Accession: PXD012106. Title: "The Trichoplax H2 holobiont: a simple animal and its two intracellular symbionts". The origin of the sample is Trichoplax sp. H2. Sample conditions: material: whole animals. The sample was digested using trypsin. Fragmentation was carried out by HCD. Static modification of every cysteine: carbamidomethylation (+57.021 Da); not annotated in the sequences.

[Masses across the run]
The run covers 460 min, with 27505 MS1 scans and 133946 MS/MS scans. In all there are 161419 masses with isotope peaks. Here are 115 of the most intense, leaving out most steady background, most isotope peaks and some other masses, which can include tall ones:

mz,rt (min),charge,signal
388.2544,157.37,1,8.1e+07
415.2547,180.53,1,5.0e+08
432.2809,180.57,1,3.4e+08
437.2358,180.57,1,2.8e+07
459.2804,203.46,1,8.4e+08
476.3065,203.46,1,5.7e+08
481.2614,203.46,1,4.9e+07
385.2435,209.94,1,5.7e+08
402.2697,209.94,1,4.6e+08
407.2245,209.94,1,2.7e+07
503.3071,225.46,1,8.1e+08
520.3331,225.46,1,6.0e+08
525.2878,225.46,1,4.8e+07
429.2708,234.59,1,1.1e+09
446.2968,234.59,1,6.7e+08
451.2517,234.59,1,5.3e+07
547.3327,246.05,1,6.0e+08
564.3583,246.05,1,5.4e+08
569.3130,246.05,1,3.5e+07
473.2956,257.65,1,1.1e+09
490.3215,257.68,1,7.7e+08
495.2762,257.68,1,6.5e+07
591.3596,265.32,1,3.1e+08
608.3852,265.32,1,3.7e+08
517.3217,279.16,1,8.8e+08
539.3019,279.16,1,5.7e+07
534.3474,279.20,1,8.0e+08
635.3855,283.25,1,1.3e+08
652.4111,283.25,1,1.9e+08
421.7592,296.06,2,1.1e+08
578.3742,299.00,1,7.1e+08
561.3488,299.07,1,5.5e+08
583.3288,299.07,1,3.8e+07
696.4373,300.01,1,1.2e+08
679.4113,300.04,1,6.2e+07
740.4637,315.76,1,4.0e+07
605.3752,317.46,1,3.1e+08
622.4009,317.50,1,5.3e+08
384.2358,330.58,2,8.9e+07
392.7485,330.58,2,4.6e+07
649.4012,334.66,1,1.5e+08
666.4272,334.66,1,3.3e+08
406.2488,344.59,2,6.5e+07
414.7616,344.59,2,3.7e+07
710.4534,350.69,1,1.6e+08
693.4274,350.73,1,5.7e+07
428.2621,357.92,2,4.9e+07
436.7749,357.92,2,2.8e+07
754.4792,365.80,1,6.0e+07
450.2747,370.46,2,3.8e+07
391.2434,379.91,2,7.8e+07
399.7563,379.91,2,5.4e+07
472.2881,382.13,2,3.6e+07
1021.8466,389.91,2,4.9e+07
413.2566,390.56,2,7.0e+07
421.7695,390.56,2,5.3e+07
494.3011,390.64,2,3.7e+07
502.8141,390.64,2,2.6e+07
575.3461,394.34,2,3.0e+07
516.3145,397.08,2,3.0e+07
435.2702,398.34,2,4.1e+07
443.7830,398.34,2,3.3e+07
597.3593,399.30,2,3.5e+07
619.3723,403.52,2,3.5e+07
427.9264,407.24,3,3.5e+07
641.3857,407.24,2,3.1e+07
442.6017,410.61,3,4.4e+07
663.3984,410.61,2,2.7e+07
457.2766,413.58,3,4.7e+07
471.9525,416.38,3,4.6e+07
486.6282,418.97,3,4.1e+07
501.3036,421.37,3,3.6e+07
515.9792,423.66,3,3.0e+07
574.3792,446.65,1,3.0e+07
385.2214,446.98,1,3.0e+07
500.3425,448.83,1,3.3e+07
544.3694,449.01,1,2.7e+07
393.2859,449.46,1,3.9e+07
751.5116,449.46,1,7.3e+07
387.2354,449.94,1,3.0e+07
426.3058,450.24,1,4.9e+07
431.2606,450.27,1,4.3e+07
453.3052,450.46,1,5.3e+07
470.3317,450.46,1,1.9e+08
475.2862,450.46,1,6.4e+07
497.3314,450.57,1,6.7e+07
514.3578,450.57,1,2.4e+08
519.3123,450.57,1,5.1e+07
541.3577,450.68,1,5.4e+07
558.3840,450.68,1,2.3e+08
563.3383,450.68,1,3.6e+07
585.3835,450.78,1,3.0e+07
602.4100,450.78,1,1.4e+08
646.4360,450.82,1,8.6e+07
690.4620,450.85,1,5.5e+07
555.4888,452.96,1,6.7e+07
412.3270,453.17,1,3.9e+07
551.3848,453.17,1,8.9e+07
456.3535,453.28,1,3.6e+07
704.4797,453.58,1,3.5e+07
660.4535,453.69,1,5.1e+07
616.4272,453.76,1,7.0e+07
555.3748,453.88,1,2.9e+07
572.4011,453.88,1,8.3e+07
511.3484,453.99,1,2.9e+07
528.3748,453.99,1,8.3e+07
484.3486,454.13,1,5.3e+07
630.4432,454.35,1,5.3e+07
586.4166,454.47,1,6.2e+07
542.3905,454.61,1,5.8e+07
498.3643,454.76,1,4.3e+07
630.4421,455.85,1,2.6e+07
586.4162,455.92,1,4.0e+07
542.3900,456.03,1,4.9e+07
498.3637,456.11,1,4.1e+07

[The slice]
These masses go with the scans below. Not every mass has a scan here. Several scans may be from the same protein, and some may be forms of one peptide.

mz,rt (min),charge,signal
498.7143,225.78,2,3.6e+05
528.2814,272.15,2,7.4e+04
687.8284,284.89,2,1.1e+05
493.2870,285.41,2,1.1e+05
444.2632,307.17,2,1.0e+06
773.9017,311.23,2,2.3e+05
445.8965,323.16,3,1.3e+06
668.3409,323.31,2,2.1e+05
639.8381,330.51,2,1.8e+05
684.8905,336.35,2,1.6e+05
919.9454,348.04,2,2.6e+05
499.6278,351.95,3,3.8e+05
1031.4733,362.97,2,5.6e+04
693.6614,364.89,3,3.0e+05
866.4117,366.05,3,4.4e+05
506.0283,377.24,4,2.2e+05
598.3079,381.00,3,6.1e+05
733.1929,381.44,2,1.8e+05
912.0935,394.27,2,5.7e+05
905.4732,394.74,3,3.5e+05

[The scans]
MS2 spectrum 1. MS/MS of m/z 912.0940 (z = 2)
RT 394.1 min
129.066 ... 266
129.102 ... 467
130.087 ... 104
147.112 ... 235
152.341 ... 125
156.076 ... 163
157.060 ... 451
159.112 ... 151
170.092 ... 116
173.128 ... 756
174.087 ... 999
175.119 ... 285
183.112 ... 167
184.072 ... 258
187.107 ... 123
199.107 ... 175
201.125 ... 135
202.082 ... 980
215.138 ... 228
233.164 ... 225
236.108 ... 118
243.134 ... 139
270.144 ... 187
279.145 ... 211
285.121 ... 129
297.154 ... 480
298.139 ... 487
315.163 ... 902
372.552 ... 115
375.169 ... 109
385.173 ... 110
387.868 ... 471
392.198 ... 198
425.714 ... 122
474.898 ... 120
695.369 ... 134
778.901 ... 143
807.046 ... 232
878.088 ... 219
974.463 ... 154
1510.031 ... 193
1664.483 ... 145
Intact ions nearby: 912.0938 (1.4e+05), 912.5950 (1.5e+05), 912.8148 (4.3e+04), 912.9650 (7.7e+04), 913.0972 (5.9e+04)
Peptide candidates: unassigned

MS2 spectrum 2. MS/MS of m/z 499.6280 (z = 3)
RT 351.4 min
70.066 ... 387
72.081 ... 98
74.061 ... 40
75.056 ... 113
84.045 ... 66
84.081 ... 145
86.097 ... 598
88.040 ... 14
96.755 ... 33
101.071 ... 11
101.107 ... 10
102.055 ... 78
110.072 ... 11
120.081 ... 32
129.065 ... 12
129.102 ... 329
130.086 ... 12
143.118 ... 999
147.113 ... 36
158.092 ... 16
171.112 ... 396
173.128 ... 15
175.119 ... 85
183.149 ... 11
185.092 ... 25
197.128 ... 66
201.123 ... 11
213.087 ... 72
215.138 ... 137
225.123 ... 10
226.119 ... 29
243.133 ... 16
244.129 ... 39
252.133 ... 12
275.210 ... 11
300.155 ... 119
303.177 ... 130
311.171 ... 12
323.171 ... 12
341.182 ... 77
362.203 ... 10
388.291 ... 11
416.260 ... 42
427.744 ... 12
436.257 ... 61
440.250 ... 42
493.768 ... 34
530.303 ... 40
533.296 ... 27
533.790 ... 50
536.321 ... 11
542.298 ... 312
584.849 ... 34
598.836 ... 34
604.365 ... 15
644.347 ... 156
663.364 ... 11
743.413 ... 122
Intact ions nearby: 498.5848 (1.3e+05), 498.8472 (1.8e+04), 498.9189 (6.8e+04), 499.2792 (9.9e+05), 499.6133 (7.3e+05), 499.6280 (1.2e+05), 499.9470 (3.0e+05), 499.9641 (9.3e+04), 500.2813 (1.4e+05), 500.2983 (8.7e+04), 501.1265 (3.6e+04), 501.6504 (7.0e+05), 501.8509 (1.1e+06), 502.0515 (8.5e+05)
Peptide candidates:
  QSLPPGLTVTDIKK | fairly confident, 90%
Source protein: Large ribosomal subunit protein eL38 (TRIADDRAFT_63143, B3S9I1, Trichoplax adhaerens)
Fragment annotation:
- 147.113: y1 +K
- 74.061: y1^2
- 275.210: y2 +K
- 388.291: y3 +I
- 604.365: y5 +TD
- 536.321: y10^2
- 584.849: y11^2 +P
- 129.102: y1-H2O
- 130.086: y1-NH3
- 311.171: b3-H2O
- 101.071: a1
- 252.133: internal PPG
- 70.066: P immonium
- 72.081: V immonium
- 84.045: Q-NH3 immonium
- 84.081: K-NH3 immonium
- 86.097: L/I immonium
- 88.040: D immonium
- 101.107: K immonium
Likely also present: GIELPDKVNNIGAR (3+), giving b2 171.112, y1 175.119, b3 300.155, y3 303.177, y4 416.260, y5 530.303, y6 644.347, y7 743.413

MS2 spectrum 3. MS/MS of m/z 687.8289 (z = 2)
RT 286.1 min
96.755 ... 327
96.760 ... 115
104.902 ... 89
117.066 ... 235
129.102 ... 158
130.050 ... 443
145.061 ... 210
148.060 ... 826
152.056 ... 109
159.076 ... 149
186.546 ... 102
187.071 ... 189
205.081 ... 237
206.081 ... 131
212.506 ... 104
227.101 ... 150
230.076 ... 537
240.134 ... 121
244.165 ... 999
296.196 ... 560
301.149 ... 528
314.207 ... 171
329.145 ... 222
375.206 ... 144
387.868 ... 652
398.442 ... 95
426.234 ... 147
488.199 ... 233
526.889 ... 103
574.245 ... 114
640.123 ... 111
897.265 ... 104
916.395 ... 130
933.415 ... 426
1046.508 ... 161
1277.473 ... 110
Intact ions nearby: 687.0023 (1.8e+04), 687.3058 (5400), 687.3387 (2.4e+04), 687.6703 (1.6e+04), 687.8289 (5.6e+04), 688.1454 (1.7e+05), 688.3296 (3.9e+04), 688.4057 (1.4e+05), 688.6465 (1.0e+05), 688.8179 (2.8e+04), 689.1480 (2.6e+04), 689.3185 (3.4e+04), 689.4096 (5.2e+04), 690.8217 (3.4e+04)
Peptide candidates:
  GGDVINDLQNDSK | fairly confident, 90%
Source protein: K Homology domain-containing protein (TRIADDRAFT_28388, B3S381, Trichoplax adhaerens)
Fragment annotation:
- 933.415: y8
- 1046.508: y9 +I
- 230.076: b3 +GGD
- 329.145: b4 +V
- 129.102: y1-H2O
- 574.245: y5-NH3
- 916.395: y8-NH3
- 301.149: a4

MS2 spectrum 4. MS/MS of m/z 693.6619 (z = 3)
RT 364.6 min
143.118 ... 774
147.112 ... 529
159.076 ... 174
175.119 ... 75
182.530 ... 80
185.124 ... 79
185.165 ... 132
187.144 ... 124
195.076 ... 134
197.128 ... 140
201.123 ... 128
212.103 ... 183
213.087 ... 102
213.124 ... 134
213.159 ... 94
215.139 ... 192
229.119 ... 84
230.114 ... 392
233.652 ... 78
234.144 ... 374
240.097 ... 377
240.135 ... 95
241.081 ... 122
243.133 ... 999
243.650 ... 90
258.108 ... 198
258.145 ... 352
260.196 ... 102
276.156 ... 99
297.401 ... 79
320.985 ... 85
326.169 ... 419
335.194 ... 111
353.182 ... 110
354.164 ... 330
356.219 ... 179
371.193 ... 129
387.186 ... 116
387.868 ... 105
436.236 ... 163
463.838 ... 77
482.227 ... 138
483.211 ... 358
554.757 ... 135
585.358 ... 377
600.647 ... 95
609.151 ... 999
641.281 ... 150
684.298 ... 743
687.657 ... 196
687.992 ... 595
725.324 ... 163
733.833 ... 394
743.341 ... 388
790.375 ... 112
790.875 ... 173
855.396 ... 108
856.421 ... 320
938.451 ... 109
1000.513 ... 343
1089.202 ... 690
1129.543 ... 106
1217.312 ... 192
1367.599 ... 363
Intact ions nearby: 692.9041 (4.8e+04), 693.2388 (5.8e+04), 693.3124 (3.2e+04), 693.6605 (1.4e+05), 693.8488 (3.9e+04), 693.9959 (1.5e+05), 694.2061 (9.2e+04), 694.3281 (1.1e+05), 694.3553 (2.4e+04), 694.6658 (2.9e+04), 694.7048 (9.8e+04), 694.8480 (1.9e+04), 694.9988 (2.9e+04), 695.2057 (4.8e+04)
Peptide candidates:
  QELEIVSGDDHICFTTSK | confident, 99%
Source protein: Uncharacterized protein (TRIADDRAFT_33631, B3SCW4, Trichoplax adhaerens)
Fragment annotation:
- 147.112: y1 +K
- 234.144: y2 +S
- 335.194: y3 +T
- 436.236: y4 +T
- 743.341: y6 +CF
- 856.421: y7 +I
- 554.757: y9^2 +DH
- 1367.599: y12 +SGD
- 684.298: y12^2
- 733.833: y13^2 +V
- 790.375: y14^2 +I
- 258.108: b2 +QE
- 371.193: b3 +L
- 725.324: y6-H2O
- 240.097: b2-H2O
- 241.081: b2-NH3
- 353.182: b3-H2O
- 354.164: b3-NH3
- 482.227: b4-H2O
- 483.211: b4-NH3
- 230.114: a2
- 687.657: prec-H2O^3
- 687.992: prec-NH3^3
- 185.165: internal IV-CO
- 213.159: internal IV
- 215.139: internal EL-CO
- 243.133: internal EL
- 356.219: internal LEI
- 790.875: y14^2 13C

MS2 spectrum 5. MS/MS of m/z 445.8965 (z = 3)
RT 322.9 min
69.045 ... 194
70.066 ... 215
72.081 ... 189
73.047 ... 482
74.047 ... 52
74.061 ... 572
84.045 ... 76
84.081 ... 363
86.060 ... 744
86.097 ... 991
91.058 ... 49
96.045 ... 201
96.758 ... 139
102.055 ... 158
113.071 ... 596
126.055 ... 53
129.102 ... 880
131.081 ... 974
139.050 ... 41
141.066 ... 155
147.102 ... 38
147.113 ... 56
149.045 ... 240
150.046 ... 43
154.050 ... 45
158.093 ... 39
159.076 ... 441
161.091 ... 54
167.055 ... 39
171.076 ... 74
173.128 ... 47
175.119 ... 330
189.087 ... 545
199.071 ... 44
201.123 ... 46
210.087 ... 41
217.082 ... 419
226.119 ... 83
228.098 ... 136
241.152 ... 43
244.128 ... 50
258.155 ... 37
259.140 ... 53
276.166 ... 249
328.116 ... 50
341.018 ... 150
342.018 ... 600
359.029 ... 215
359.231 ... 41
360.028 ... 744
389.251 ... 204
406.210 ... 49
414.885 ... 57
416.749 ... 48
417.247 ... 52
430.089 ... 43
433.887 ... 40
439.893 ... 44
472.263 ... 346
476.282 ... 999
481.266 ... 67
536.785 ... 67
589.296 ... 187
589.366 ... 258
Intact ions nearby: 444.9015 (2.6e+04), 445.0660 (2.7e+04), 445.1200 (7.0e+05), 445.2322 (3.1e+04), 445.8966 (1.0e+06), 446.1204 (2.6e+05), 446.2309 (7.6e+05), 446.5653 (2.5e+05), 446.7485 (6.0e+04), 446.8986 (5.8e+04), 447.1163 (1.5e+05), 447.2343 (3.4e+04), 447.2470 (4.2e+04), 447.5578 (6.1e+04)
Peptide candidates:
  GTSEEDKLSLTR | confident, 99%
Source protein: AB hydrolase-1 domain-containing protein (TRIADDRAFT_64238, B3S705, Trichoplax adhaerens)
Fragment annotation:
- 175.119: y1 +R
- 276.166: y2 +T
- 389.251: y3 +L
- 476.282: y4 +S
- 589.366: y5 +L
- 359.231: y6^2 +K
- 416.749: y7^2 +D
- 481.266: y8^2 +E
- 589.296: y10^2 +SE
- 159.076: b2 +GT
- 158.093: y1-NH3
- 258.155: y2-H2O
- 259.140: y2-NH3
- 472.263: y8-H2O^2
- 536.785: y9-H2O^2
- 141.066: b2-H2O
- 228.098: b3-H2O
- 131.081: a2
- 439.893: prec-H2O^3
- 74.061: T immonium
- 84.045: E-H2O immonium
- 84.081: K-NH3 immonium
- 86.097: L/I immonium
- 102.055: E immonium

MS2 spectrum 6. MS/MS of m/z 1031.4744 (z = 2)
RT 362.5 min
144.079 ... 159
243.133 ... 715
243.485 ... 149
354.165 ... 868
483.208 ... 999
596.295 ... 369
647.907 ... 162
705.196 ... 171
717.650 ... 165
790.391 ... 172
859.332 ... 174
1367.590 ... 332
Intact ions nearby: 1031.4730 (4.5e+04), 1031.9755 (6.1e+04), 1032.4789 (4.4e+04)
Peptide candidates:
  [Gln->pyro-Glu]-QELEIVSGDDHICFTTSK | tentative, 60%
  none of these | tentative, 40%
Source protein: Uncharacterized protein (TRIADDRAFT_33631, B3SCW4, Trichoplax adhaerens), if the peptide is right
Fragment annotation:
- 1367.590: y12
- 354.165: b3 +[Gln->pyro-Glu]-QEL
- 483.208: b4 +E
- 596.295: b5 +I
- 243.133: internal EL

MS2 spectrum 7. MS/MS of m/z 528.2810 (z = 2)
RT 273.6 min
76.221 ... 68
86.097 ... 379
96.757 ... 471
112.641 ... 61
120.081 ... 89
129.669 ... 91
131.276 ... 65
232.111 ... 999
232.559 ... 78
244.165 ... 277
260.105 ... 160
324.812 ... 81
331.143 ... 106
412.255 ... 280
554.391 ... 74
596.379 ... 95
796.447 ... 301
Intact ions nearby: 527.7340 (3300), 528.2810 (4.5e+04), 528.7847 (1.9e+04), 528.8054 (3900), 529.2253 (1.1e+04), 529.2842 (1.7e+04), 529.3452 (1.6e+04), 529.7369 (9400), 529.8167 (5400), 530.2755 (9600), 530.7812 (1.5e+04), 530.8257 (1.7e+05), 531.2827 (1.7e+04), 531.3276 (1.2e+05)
Peptide candidates:
  CVAEALPAPK | confident, 99%
Source protein: Ig-like domain-containing protein (TRIADDRAFT_55979, B3RTM6, Trichoplax adhaerens)
Fragment annotation:
- 244.165: y2 +PK
- 412.255: y4 +PA
- 596.379: y6 +AL
- 796.447: y8 +AE
- 260.105: b2 +CV
- 331.143: b3 +A
- 232.111: a2
- 86.097: L/I immonium

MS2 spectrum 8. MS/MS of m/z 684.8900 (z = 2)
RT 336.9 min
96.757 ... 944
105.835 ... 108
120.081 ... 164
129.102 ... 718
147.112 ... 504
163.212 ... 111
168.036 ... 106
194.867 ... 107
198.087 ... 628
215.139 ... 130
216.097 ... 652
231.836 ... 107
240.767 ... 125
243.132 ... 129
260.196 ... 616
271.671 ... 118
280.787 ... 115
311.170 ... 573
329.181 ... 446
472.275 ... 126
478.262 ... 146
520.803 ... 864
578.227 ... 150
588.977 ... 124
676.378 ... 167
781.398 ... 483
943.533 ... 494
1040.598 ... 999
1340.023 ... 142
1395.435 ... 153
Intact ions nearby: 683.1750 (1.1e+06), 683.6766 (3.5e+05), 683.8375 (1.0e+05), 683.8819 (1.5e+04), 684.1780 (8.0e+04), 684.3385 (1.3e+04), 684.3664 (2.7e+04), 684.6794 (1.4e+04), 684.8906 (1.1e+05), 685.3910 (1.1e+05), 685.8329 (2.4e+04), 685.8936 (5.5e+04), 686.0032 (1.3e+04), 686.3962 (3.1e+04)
Relative to scan 2, this peptide measures about 128.10 Da lighter. Shared peaks include scan 2's y1. Moved by the same mass, divided by the ion's charge: that scan's y3 to 260.196 (y2 here), y10^2 to 472.275 (y9^2 here), y11^2 to 520.803 (y10^2 here).
Peptide candidates:
  QSLPPGLTVTDIK | confident, 99%
Source protein: Large ribosomal subunit protein eL38 (TRIADDRAFT_63143, B3S9I1, Trichoplax adhaerens)
Fragment annotation:
- 147.112: y1 +K
- 260.196: y2 +I
- 943.533: y9
- 472.275: y9^2
- 1040.598: y10 +P
- 520.803: y10^2
- 216.097: b2 +QS
- 329.181: b3 +L
- 129.102: y1-H2O
- 198.087: b2-H2O
- 311.170: b3-H2O
- 215.139: internal LT

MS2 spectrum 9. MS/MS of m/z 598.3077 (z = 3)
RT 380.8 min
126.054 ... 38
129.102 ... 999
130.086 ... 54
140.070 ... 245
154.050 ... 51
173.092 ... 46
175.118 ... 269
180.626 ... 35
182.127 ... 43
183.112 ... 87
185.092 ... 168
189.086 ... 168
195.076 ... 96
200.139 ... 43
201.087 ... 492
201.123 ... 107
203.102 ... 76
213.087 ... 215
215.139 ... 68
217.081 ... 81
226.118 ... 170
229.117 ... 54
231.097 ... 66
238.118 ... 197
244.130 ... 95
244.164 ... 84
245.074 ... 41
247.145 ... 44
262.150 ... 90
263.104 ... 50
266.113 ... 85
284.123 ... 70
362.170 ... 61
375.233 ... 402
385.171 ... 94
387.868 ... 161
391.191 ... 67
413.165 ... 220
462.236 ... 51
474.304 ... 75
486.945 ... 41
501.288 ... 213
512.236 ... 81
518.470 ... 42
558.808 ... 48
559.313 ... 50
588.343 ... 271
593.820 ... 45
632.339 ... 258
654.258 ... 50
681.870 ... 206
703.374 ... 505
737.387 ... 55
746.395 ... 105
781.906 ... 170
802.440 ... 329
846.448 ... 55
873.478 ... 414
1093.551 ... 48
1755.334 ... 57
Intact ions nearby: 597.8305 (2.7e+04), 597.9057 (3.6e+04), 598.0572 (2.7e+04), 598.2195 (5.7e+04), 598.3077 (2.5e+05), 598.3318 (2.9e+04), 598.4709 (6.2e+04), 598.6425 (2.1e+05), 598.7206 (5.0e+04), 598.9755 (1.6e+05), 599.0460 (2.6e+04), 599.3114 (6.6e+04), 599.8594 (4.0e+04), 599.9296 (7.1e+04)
Peptide candidates:
  ETAEVFDKAVDNVLSR | confident, 99%
Source protein: Choline/carnitine acyltransferase domain-containing protein (TRIADDRAFT_31807, B3S9R5, Trichoplax adhaerens)
Fragment annotation:
- 175.118: y1 +R
- 262.150: y2 +S
- 375.233: y3 +L
- 474.304: y4 +V
- 588.343: y5 +N
- 703.374: y6 +D
- 802.440: y7 +V
- 873.478: y8 +A
- 501.288: y9^2 +K
- 558.808: y10^2 +D
- 632.339: y11^2 +F
- 681.870: y12^2 +V
- 746.395: y13^2 +E
- 781.906: y14^2 +A
- 231.097: b2 +ET
- 737.387: y13-H2O^2
- 213.087: b2-H2O
- 284.123: b3-H2O
- 413.165: b4-H2O
- 512.236: b5-H2O
- 203.102: a2
- 173.092: internal TA
- 183.112: internal LS-H2O
- 200.139: internal KA
- 201.087: internal AE
- 201.123: internal LS
- 229.117: internal EV
- 244.130: internal DK
- 247.145: internal VF
- 263.104: internal FD
- 362.170: internal VFD
- 462.236: internal FDKA
- 559.313: y10^2 13C

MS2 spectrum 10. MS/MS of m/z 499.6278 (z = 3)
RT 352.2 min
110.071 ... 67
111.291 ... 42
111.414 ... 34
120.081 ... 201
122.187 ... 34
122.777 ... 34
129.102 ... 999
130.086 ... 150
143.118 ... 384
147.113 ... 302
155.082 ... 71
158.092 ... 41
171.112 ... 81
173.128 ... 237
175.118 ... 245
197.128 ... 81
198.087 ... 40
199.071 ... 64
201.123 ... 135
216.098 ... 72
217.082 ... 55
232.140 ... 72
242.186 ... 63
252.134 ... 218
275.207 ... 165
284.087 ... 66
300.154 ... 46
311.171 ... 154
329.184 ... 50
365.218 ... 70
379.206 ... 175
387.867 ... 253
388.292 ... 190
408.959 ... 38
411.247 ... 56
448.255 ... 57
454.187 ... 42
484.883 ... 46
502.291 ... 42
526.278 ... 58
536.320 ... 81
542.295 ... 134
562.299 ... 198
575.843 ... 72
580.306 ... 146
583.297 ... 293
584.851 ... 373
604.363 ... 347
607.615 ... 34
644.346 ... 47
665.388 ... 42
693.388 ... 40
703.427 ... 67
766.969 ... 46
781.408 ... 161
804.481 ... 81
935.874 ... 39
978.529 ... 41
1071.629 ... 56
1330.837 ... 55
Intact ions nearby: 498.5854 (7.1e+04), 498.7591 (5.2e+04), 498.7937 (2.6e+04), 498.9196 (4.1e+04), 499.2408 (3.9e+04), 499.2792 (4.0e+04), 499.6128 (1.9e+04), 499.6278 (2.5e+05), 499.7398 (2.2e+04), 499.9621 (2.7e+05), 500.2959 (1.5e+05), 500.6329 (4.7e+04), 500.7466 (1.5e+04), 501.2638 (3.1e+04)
Same precursor as scan 2. Recurring here: that scan's y1, y2, y3, y5, y10^2 and y11^2.
Peptide candidates:
  QSLPPGLTVTDIKK | confident, 99%
Source protein: Large ribosomal subunit protein eL38 (TRIADDRAFT_63143, B3S9I1, Trichoplax adhaerens)
Fragment annotation:
- 147.113: y1 +K
- 275.207: y2 +K
- 388.292: y3 +I
- 604.363: y5 +TD
- 703.427: y6 +V
- 804.481: y7 +T
- 1071.629: y10 +PGL
- 536.320: y10^2
- 584.851: y11^2 +P
- 216.098: b2 +QS
- 329.184: b3 +L
- 580.306: b6 +PPG
- 693.388: b7 +L
- 129.102: y1-H2O
- 130.086: y1-NH3
- 575.843: y11-H2O^2
- 198.087: b2-H2O
- 199.071: b2-NH3
- 311.171: b3-H2O
- 562.299: b6-H2O
- 252.134: internal PPG
- 365.218: internal LPPG

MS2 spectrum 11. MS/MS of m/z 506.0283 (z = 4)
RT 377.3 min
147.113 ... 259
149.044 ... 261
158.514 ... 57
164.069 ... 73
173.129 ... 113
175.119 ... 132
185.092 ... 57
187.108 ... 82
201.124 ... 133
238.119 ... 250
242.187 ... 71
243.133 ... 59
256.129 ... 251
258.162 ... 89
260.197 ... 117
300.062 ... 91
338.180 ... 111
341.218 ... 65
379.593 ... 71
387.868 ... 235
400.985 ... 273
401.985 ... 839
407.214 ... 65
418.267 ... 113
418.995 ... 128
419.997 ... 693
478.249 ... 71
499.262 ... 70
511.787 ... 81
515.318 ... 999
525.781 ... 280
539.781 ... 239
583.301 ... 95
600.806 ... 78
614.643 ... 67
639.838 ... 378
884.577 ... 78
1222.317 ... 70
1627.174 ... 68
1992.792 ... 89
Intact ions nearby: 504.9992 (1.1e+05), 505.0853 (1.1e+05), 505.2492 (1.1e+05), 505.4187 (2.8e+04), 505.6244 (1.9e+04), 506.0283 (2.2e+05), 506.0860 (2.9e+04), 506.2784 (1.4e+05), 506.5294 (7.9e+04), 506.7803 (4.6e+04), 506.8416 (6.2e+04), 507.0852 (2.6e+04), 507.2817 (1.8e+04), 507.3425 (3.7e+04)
Peptide candidates:
  TVHEN[Deamidated]GKIAVIDVEPSALK | leaning, 80%
  none of these | doubtful, 20%
Source protein: Peripheral plasma membrane protein CASK-like (TRIADDRAFT_55243, B3RUD3, Trichoplax adhaerens), if the peptide is right
Fragment annotation:
- 147.113: y1 +K
- 260.197: y2 +L
- 418.267: y4 +SA
- 515.318: y5 +P
- 258.162: y5^2
- 201.124: b2 +TV
- 338.180: b3 +H
- 525.781: b10^2
- 639.838: b12^2 +ID
- 242.187: y2-H2O
- 173.129: a2
- 238.119: internal PSA-H2O
- 256.129: internal PSA

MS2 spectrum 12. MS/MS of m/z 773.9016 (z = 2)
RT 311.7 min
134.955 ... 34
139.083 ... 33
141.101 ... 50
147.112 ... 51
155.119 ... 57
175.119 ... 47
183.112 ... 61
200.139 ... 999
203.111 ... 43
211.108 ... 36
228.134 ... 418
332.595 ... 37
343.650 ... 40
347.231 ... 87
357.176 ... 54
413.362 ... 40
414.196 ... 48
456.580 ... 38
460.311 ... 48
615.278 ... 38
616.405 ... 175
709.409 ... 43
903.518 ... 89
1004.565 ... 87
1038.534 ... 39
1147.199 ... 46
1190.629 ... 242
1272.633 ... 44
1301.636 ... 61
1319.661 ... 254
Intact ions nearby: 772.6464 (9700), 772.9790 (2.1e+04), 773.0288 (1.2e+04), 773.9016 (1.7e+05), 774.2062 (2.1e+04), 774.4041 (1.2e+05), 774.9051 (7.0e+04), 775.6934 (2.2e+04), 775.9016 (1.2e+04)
Peptide candidates:
  NIEGETATDGVLTVK | confident, 99%
Source protein: Ig-like domain-containing protein (TRIADDRAFT_55979, B3RTM6, Trichoplax adhaerens)
Fragment annotation:
- 147.112: y1 +K
- 347.231: y3 +TV
- 460.311: y4 +L
- 616.405: y6 +GV
- 903.518: y9 +ATD
- 1004.565: y10 +T
- 1190.629: y12 +GE
- 1319.661: y13 +E
- 228.134: b2 +NI
- 357.176: b3 +E
- 414.196: b4 +G
- 1301.636: b13
- 211.108: b2-NH3
- 200.139: a2

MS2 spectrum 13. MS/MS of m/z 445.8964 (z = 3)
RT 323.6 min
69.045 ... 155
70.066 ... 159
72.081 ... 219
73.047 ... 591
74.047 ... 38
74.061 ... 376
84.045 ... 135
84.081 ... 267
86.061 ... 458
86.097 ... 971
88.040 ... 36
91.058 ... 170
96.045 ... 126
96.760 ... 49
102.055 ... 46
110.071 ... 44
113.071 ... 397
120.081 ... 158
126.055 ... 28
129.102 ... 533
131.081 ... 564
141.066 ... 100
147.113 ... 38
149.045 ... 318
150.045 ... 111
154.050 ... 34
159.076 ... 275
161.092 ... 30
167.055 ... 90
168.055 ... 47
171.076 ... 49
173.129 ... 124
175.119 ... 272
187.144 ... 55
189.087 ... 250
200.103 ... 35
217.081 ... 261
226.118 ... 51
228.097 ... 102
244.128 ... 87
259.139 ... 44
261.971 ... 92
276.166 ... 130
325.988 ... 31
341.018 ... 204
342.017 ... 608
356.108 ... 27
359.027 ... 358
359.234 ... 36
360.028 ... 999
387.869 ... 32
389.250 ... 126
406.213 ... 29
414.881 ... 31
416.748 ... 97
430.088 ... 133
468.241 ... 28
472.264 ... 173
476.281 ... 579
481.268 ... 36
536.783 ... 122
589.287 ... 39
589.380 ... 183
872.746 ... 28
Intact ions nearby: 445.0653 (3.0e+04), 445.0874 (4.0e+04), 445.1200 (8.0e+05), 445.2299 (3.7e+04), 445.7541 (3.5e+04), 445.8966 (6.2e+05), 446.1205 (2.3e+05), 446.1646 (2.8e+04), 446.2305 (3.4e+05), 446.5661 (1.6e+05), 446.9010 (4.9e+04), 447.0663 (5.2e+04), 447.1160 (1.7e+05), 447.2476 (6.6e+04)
The same precursor as scan 5. Shared peaks include that scan's b2, y1, y2, y3, y4, y6^2, y7^2 and y8^2.
Peptide candidates:
  GTSEEDKLSLTR | confident, 99%
Source protein: AB hydrolase-1 domain-containing protein (TRIADDRAFT_64238, B3S705, Trichoplax adhaerens)
Fragment annotation:
- 175.119: y1 +R
- 276.166: y2 +T
- 389.250: y3 +L
- 476.281: y4 +S
- 359.234: y6^2 +KL
- 416.748: y7^2 +D
- 481.268: y8^2 +E
- 159.076: b2 +GT
- 259.139: y2-NH3
- 472.264: y8-H2O^2
- 536.783: y9-H2O^2
- 141.066: b2-H2O
- 228.097: b3-H2O
- 131.081: a2
- 74.061: T immonium
- 84.045: E-H2O immonium
- 84.081: K-NH3 immonium
- 86.097: L/I immonium
- 88.040: D immonium
- 102.055: E immonium

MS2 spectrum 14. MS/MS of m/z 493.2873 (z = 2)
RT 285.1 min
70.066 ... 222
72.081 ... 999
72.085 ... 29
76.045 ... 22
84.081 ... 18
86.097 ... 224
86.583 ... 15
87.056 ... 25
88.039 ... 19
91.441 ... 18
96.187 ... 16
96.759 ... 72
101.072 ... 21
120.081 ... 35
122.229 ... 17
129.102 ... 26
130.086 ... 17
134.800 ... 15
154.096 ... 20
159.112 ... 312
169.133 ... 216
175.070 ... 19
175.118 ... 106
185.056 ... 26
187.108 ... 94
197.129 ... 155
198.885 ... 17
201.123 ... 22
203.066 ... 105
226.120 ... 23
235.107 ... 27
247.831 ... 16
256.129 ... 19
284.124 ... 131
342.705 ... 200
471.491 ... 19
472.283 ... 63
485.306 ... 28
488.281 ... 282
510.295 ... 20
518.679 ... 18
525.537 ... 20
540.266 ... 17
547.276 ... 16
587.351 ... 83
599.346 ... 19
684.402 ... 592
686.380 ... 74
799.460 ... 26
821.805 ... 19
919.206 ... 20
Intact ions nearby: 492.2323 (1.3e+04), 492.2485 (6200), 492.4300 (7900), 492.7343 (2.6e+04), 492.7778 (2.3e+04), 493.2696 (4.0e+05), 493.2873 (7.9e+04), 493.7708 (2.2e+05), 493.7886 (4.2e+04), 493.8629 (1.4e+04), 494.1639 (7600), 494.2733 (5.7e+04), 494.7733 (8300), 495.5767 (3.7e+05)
Peptide candidates:
  SVLSNPQIK | confident, 99%
Source protein: Peripheral plasma membrane protein CASK-like (TRIADDRAFT_55243, B3RUD3, Trichoplax adhaerens)
Fragment annotation:
- 485.306: y4
- 599.346: y5 +N
- 686.380: y6 +S
- 799.460: y7 +L
- 187.108: b2 +SV
- 129.102: y1-H2O
- 130.086: y1-NH3
- 159.112: a2
- 201.123: internal LS
- 226.120: internal PQ
- 70.066: P immonium
- 72.081: V immonium
- 84.081: K-NH3 immonium
- 86.097: L/I immonium
- 87.056: N immonium
- 101.072: Q immonium

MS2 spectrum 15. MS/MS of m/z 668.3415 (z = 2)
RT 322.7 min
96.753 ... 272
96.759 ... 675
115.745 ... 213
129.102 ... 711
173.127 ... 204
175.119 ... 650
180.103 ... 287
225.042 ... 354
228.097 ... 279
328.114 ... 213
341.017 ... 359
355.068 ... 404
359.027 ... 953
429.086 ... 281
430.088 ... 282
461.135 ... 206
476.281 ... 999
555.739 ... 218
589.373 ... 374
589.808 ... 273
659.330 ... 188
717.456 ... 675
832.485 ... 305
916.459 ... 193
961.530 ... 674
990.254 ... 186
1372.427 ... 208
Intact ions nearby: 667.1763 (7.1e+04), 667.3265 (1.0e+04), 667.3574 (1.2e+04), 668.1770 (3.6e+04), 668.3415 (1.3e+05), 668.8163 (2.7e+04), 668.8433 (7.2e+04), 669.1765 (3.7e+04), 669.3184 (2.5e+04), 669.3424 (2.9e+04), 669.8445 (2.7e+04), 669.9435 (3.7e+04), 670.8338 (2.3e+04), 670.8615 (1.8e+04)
Peptide candidates:
  GTSEEDKLSLTR | confident, 99%
Source protein: AB hydrolase-1 domain-containing protein (TRIADDRAFT_64238, B3S705, Trichoplax adhaerens)
Fragment annotation:
- 175.119: y1 +R
- 476.281: y4 +SLT
- 717.456: y6 +KL
- 832.485: y7 +D
- 961.530: y8 +E
- 228.097: b3-H2O
- 659.330: prec-H2O^2

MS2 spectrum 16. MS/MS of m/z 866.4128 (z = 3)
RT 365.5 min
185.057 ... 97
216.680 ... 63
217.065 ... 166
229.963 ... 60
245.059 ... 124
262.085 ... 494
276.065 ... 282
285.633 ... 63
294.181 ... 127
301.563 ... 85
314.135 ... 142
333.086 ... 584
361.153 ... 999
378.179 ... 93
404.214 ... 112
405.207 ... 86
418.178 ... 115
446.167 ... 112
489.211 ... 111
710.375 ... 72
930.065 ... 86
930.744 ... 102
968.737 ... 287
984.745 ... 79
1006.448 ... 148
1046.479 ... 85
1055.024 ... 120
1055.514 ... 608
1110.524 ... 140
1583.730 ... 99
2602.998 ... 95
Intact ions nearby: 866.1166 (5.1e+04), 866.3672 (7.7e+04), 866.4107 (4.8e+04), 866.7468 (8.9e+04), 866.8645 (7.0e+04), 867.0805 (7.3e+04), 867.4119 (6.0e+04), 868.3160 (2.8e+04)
Peptide candidates:
  M[Oxidation]NVQPSEVIFLDDSTKNCVGAEK | tentative, 60%
  none of these | tentative, 40%
Source protein: AB hydrolase-1 domain-containing protein (TRIADDRAFT_64238, B3S705, Trichoplax adhaerens), if the peptide is right
Fragment annotation:
- 404.214: y4
- 1583.730: y14
- 262.085: b2 +M[Oxidation]N
- 361.153: b3 +V
- 489.211: b4 +Q
- 1110.524: y20-NH3^2
- 245.059: b2-NH3
- 314.135: internal PSE

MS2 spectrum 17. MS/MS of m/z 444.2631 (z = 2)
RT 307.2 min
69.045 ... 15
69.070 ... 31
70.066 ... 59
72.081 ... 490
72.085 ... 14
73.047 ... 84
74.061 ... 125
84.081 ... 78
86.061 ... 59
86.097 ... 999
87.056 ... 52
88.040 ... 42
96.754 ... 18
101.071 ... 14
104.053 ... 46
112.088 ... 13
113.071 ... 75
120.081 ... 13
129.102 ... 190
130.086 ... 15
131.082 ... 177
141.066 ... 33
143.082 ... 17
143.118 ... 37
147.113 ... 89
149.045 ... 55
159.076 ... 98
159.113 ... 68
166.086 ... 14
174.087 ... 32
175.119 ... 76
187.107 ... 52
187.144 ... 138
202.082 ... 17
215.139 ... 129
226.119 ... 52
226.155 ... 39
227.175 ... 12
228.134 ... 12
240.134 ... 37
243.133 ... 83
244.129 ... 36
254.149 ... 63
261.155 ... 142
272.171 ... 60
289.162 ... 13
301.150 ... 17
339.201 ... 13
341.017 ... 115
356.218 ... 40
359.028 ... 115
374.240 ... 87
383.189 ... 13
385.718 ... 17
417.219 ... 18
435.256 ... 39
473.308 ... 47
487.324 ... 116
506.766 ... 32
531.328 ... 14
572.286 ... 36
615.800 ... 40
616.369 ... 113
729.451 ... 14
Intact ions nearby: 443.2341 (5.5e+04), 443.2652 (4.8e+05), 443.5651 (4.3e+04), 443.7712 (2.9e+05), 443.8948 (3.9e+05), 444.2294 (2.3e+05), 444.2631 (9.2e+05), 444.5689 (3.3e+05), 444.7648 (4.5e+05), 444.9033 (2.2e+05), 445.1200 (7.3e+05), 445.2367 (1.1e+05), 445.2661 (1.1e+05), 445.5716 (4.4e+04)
Peptide candidates:
  GTIEILNK | confident, 99%
Source protein: 60S acidic ribosomal protein P0 (TRIADDRAFT_63360, B3S429, Trichoplax adhaerens)
Fragment annotation:
- 147.113: y1 +K
- 261.155: y2 +N
- 374.240: y3 +L
- 487.324: y4 +I
- 616.369: y5 +E
- 729.451: y6 +I
- 159.076: b2 +GT
- 129.102: y1-H2O
- 130.086: y1-NH3
- 244.129: y2-NH3
- 141.066: b2-H2O
- 254.149: b3-H2O
- 383.189: b4-H2O
- 131.082: a2
- 435.256: prec-H2O^2
- 187.144: internal TI-CO
- 215.139: internal TI
- 227.175: internal IL
- 228.134: internal LN
- 243.133: internal IE
- 356.218: internal IEI
- 74.061: T immonium
- 84.081: K-NH3 immonium
- 86.097: L/I immonium
- 87.056: N immonium

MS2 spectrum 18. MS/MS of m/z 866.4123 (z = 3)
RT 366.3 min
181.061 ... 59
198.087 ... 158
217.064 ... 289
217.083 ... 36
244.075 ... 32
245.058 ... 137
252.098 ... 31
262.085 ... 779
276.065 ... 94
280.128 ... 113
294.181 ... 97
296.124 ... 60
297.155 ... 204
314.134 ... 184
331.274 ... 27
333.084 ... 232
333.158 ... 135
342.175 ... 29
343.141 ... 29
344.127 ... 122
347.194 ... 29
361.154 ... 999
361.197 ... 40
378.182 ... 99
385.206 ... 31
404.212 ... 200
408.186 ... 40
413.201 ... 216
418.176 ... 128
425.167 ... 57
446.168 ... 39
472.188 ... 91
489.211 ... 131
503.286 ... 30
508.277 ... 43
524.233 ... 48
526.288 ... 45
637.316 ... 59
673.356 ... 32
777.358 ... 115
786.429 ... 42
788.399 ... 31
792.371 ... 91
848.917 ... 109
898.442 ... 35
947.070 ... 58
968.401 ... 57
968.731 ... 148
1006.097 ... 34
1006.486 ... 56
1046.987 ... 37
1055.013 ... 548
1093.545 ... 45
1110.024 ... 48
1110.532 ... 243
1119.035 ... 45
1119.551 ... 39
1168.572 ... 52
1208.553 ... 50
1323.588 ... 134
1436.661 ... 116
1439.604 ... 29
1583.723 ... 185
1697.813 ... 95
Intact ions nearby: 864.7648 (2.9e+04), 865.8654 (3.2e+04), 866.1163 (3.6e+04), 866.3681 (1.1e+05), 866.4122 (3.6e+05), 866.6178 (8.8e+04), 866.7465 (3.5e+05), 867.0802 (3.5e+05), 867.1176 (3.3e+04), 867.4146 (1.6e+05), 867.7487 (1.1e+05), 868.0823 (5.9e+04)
Peptide candidates:
  M[Oxidation]NVQPSEVIFLDDSTKNCVGAEK | confident, 99%
Source protein: AB hydrolase-1 domain-containing protein (TRIADDRAFT_64238, B3S705, Trichoplax adhaerens)
Fragment annotation:
- 347.194: y3 +AEK
- 404.212: y4 +G
- 503.286: y5 +V
- 777.358: y7 +NC
- 1006.486: y9 +TK
- 1093.545: y10 +S
- 1208.553: y11 +D
- 1323.588: y12 +D
- 1436.661: y13 +L
- 1583.723: y14 +F
- 792.371: y14^2
- 848.917: y15^2 +I
- 898.442: y16^2 +V
- 1055.013: y19^2 +PSE
- 1119.035: y20^2 +Q
- 1168.572: y21^2 +V
- 262.085: b2 +M[Oxidation]N
- 361.154: b3 +V
- 489.211: b4 +Q
- 1110.024: y20-H2O^2
- 1110.532: y20-NH3^2
- 198.087: b2-CH4SO
- 244.075: b2-H2O
- 245.058: b2-NH3
- 297.155: b3-CH4SO
- 343.141: b3-H2O
- 344.127: b3-NH3
- 472.188: b4-NH3
- 333.158: a3
- 217.083: internal SE
- 296.124: internal PSE-H2O
- 314.134: internal PSE
- 342.175: internal NVQ
- 413.201: internal PSEV
- 526.288: internal PSEVI
- 673.356: internal PSEVIF

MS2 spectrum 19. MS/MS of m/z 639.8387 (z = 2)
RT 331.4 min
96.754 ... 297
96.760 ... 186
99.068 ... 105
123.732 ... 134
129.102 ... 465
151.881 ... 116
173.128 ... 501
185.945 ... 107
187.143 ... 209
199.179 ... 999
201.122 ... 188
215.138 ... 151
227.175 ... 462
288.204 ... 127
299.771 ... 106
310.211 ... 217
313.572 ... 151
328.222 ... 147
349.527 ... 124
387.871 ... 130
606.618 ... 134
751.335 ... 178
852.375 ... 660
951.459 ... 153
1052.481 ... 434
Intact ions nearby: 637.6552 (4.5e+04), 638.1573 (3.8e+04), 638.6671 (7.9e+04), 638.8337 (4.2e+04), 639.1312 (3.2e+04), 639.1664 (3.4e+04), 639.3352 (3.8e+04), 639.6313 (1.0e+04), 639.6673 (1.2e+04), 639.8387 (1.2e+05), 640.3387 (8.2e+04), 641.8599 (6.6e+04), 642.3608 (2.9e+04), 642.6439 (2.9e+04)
Peptide candidates:
  ILTVTGEFNER | fairly confident, 90%
Source protein: K Homology domain-containing protein (TRIADDRAFT_28388, B3S381, Trichoplax adhaerens)
Fragment annotation:
- 751.335: y6
- 852.375: y7 +T
- 951.459: y8 +V
- 1052.481: y9 +T
- 227.175: b2 +IL
- 328.222: b3 +T
- 310.211: b3-H2O
- 199.179: a2
- 173.128: internal TV-CO
- 187.143: internal LT-CO
- 201.122: internal TV
- 215.138: internal LT

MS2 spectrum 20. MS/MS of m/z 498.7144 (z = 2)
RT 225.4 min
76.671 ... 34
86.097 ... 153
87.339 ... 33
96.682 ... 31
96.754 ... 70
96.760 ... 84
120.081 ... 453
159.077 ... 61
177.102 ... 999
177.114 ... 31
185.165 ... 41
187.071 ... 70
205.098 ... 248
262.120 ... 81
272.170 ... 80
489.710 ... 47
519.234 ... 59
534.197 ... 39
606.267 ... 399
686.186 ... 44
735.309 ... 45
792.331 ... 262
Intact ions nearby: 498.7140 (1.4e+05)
Peptide candidates:
  GFGESSCPR | confident, 99%
Source protein: AB hydrolase-1 domain-containing protein (TRIADDRAFT_64238, B3S705, Trichoplax adhaerens)
Fragment annotation:
- 272.170: y2 +PR
- 519.234: y4 +SC
- 606.267: y5 +S
- 735.309: y6 +E
- 792.331: y7 +G
- 205.098: b2 +GF
- 262.120: b3 +G
- 177.102: a2
- 489.710: prec-H2O^2
- 159.077: internal GE-CO
- 187.071: internal GE
- 120.081: F immonium

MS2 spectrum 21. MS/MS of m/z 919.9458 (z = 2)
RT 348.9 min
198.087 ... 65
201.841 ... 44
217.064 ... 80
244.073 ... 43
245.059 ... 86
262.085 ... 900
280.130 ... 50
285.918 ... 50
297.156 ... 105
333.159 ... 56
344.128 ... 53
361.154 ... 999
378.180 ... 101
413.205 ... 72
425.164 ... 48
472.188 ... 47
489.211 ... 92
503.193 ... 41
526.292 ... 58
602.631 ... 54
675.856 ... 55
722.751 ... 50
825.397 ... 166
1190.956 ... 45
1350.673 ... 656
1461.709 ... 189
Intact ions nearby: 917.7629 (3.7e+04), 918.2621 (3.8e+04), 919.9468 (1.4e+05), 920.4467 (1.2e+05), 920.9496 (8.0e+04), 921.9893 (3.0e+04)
Against scan 18, the neutral mass is about 758.34 Da lighter. Recurring here: that scan's b2, b3 and b4. Shifted by that mass: that scan's y14 to 825.397 (y7 here).
Peptide candidates:
  M[Oxidation]NVQPSEVIFLDDSTK | fairly confident, 90%
Source protein: AB hydrolase-1 domain-containing protein (TRIADDRAFT_64238, B3S705, Trichoplax adhaerens)
Fragment annotation:
- 825.397: y7
- 1350.673: y12
- 262.085: b2 +M[Oxidation]N
- 361.154: b3 +V
- 489.211: b4 +Q
- 1461.709: y13-NH3
- 198.087: b2-CH4SO
- 244.073: b2-H2O
- 245.059: b2-NH3
- 297.156: b3-CH4SO
- 344.128: b3-NH3
- 472.188: b4-NH3
- 333.159: a3
- 413.205: internal PSEV

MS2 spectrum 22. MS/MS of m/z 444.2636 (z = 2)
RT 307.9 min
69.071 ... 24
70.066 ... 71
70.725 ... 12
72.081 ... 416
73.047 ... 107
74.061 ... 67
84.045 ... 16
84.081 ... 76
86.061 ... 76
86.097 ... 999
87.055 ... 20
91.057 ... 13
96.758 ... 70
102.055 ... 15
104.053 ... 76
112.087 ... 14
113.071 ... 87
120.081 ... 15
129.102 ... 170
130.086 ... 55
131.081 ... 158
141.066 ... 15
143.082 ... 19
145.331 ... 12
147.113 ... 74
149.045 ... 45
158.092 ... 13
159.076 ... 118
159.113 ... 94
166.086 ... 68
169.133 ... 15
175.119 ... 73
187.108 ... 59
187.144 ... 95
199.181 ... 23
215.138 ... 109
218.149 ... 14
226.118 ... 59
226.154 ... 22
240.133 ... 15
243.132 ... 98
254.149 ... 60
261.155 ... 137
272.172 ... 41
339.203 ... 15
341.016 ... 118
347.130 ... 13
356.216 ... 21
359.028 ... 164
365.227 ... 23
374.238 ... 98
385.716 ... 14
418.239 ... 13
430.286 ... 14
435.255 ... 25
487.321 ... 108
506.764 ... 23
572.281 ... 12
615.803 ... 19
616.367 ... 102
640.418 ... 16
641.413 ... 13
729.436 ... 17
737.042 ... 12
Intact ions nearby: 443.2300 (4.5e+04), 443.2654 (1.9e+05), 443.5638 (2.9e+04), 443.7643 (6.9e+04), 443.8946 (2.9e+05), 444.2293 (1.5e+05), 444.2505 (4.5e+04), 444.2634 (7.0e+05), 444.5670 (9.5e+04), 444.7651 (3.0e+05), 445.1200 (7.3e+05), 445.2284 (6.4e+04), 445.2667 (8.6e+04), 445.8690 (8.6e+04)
Same precursor as scan 17. Recurring here: that scan's b2, y1, y2, y3, y4 and y5.
Peptide candidates:
  GTIEILNK | confident, 99%
Source protein: 60S acidic ribosomal protein P0 (TRIADDRAFT_63360, B3S429, Trichoplax adhaerens)
Fragment annotation:
- 147.113: y1 +K
- 261.155: y2 +N
- 374.238: y3 +L
- 487.321: y4 +I
- 616.367: y5 +E
- 365.227: y6^2 +I
- 159.076: b2 +GT
- 129.102: y1-H2O
- 130.086: y1-NH3
- 141.066: b2-H2O
- 254.149: b3-H2O
- 131.081: a2
- 435.255: prec-H2O^2
- 187.144: internal TI-CO
- 215.138: internal TI
- 243.132: internal IE
- 356.216: internal IEI
- 74.061: T immonium
- 84.045: E-H2O immonium
- 84.081: K-NH3 immonium
- 86.097: L/I immonium
- 87.055: N immonium
- 102.055: E immonium

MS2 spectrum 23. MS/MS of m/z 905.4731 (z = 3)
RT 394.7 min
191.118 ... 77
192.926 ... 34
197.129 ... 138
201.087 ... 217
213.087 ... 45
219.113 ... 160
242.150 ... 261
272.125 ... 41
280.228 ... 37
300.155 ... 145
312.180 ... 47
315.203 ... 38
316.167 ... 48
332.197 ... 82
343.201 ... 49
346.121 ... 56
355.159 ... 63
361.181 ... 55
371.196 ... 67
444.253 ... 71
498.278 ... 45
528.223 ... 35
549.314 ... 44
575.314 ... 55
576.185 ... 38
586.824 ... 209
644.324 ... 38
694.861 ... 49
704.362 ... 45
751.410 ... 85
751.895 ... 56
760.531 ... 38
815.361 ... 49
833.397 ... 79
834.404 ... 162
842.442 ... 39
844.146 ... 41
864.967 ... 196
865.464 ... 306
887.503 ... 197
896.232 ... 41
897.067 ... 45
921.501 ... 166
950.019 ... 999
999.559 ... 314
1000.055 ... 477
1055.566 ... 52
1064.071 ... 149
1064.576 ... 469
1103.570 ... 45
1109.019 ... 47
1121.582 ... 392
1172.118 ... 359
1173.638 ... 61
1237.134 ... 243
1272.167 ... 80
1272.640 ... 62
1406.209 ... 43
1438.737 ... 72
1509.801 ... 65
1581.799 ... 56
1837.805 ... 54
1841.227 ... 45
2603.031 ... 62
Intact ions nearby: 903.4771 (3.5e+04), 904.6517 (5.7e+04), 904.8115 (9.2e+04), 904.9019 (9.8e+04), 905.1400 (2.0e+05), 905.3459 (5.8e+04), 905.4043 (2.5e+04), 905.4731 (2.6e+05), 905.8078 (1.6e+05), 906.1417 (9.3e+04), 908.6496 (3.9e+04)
Peptide candidates:
  AFLADPSAFIVAAPVAAAGEAEEAKPAK at M+2 | doubtful, 30%
  none of these | leaning, 70%
Source protein: 60S acidic ribosomal protein P0 (TRIADDRAFT_63360, B3S429, Trichoplax adhaerens), if the peptide is right
Fragment annotation:
- 315.203: y3 +PAK
- 1509.801: y16
- 219.113: b2 +AF
- 332.197: b3 +L
- 191.118: a2

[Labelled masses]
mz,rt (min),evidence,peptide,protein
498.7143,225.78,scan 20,GFGESSCPR,AB hydrolase-1 domain-containing protein (B3S705)
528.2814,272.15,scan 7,CVAEALPAPK,Ig-like domain-containing protein (B3RTM6)
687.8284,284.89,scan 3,GGDVINDLQNDSK,K Homology domain-containing protein (B3S381)
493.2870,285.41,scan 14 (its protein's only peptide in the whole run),SVLSNPQIK,Peripheral plasma membrane protein CASK-like (B3RUD3) (rests on one peptide)
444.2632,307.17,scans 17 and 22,GTIEILNK,60S acidic ribosomal protein P0 (B3S429)
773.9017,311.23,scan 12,NIEGETATDGVLTVK,Ig-like domain-containing protein (B3RTM6)
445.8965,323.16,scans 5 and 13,GTSEEDKLSLTR,AB hydrolase-1 domain-containing protein (B3S705)
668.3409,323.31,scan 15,GTSEEDKLSLTR,AB hydrolase-1 domain-containing protein (B3S705)
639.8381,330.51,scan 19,ILTVTGEFNER,K Homology domain-containing protein (B3S381)
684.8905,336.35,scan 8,QSLPPGLTVTDIK,Large ribosomal subunit protein eL38 (B3S9I1)
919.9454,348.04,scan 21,M[Oxidation]NVQPSEVIFLDDSTK,AB hydrolase-1 domain-containing protein (B3S705)
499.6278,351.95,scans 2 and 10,QSLPPGLTVTDIKK,Large ribosomal subunit protein eL38 (B3S9I1)
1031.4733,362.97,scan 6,[Gln->pyro-Glu]-QELEIVSGDDHICFTTSK (uncertain),"Uncharacterized protein (B3SCW4), if the peptide is right"
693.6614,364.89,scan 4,QELEIVSGDDHICFTTSK,Uncharacterized protein (B3SCW4)
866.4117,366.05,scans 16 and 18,M[Oxidation]NVQPSEVIFLDDSTKNCVGAEK,AB hydrolase-1 domain-containing protein (B3S705)
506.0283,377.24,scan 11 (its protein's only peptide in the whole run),TVHEN[Deamidated]GKIAVIDVEPSALK (uncertain),"Peripheral plasma membrane protein CASK-like (B3RUD3), if the peptide is right (rests on one peptide)"
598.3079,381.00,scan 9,ETAEVFDKAVDNVLSR,Choline/carnitine acyltransferase domain-containing protein (B3S9R5)
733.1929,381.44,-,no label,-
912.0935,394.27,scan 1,no label,-
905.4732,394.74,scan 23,AFLADPSAFIVAAPVAAAGEAEEAKPAK at M+2 (only a guess),"60S acidic ribosomal protein P0 (B3S429), if the peptide is right"

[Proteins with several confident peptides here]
- Scans 2, 8 and 10: 2 peptides of Large ribosomal subunit protein eL38 (TRIADDRAFT_63143, B3S9I1, Trichoplax adhaerens). These scans cover residues 58-71 of its 73 residues.
- Scans 3 and 19: 2 peptides of K Homology domain-containing protein (TRIADDRAFT_28388, B3S381, Trichoplax adhaerens). These scans cover residues 40-52 and 161-171 of its 360 residues.
- Scans 5, 13, 15, 18, 20 and 21: 4 peptides of AB hydrolase-1 domain-containing protein (TRIADDRAFT_64238, B3S705, Trichoplax adhaerens). These scans cover residues 176-198, 295-303 and 412-423 of its 559 residues. Scan 16 may belong here too.
- Scans 7 and 12: 2 peptides of Ig-like domain-containing protein (TRIADDRAFT_55979, B3RTM6, Trichoplax adhaerens). These scans cover residues 355-364 and 647-661 of its 1330 residues.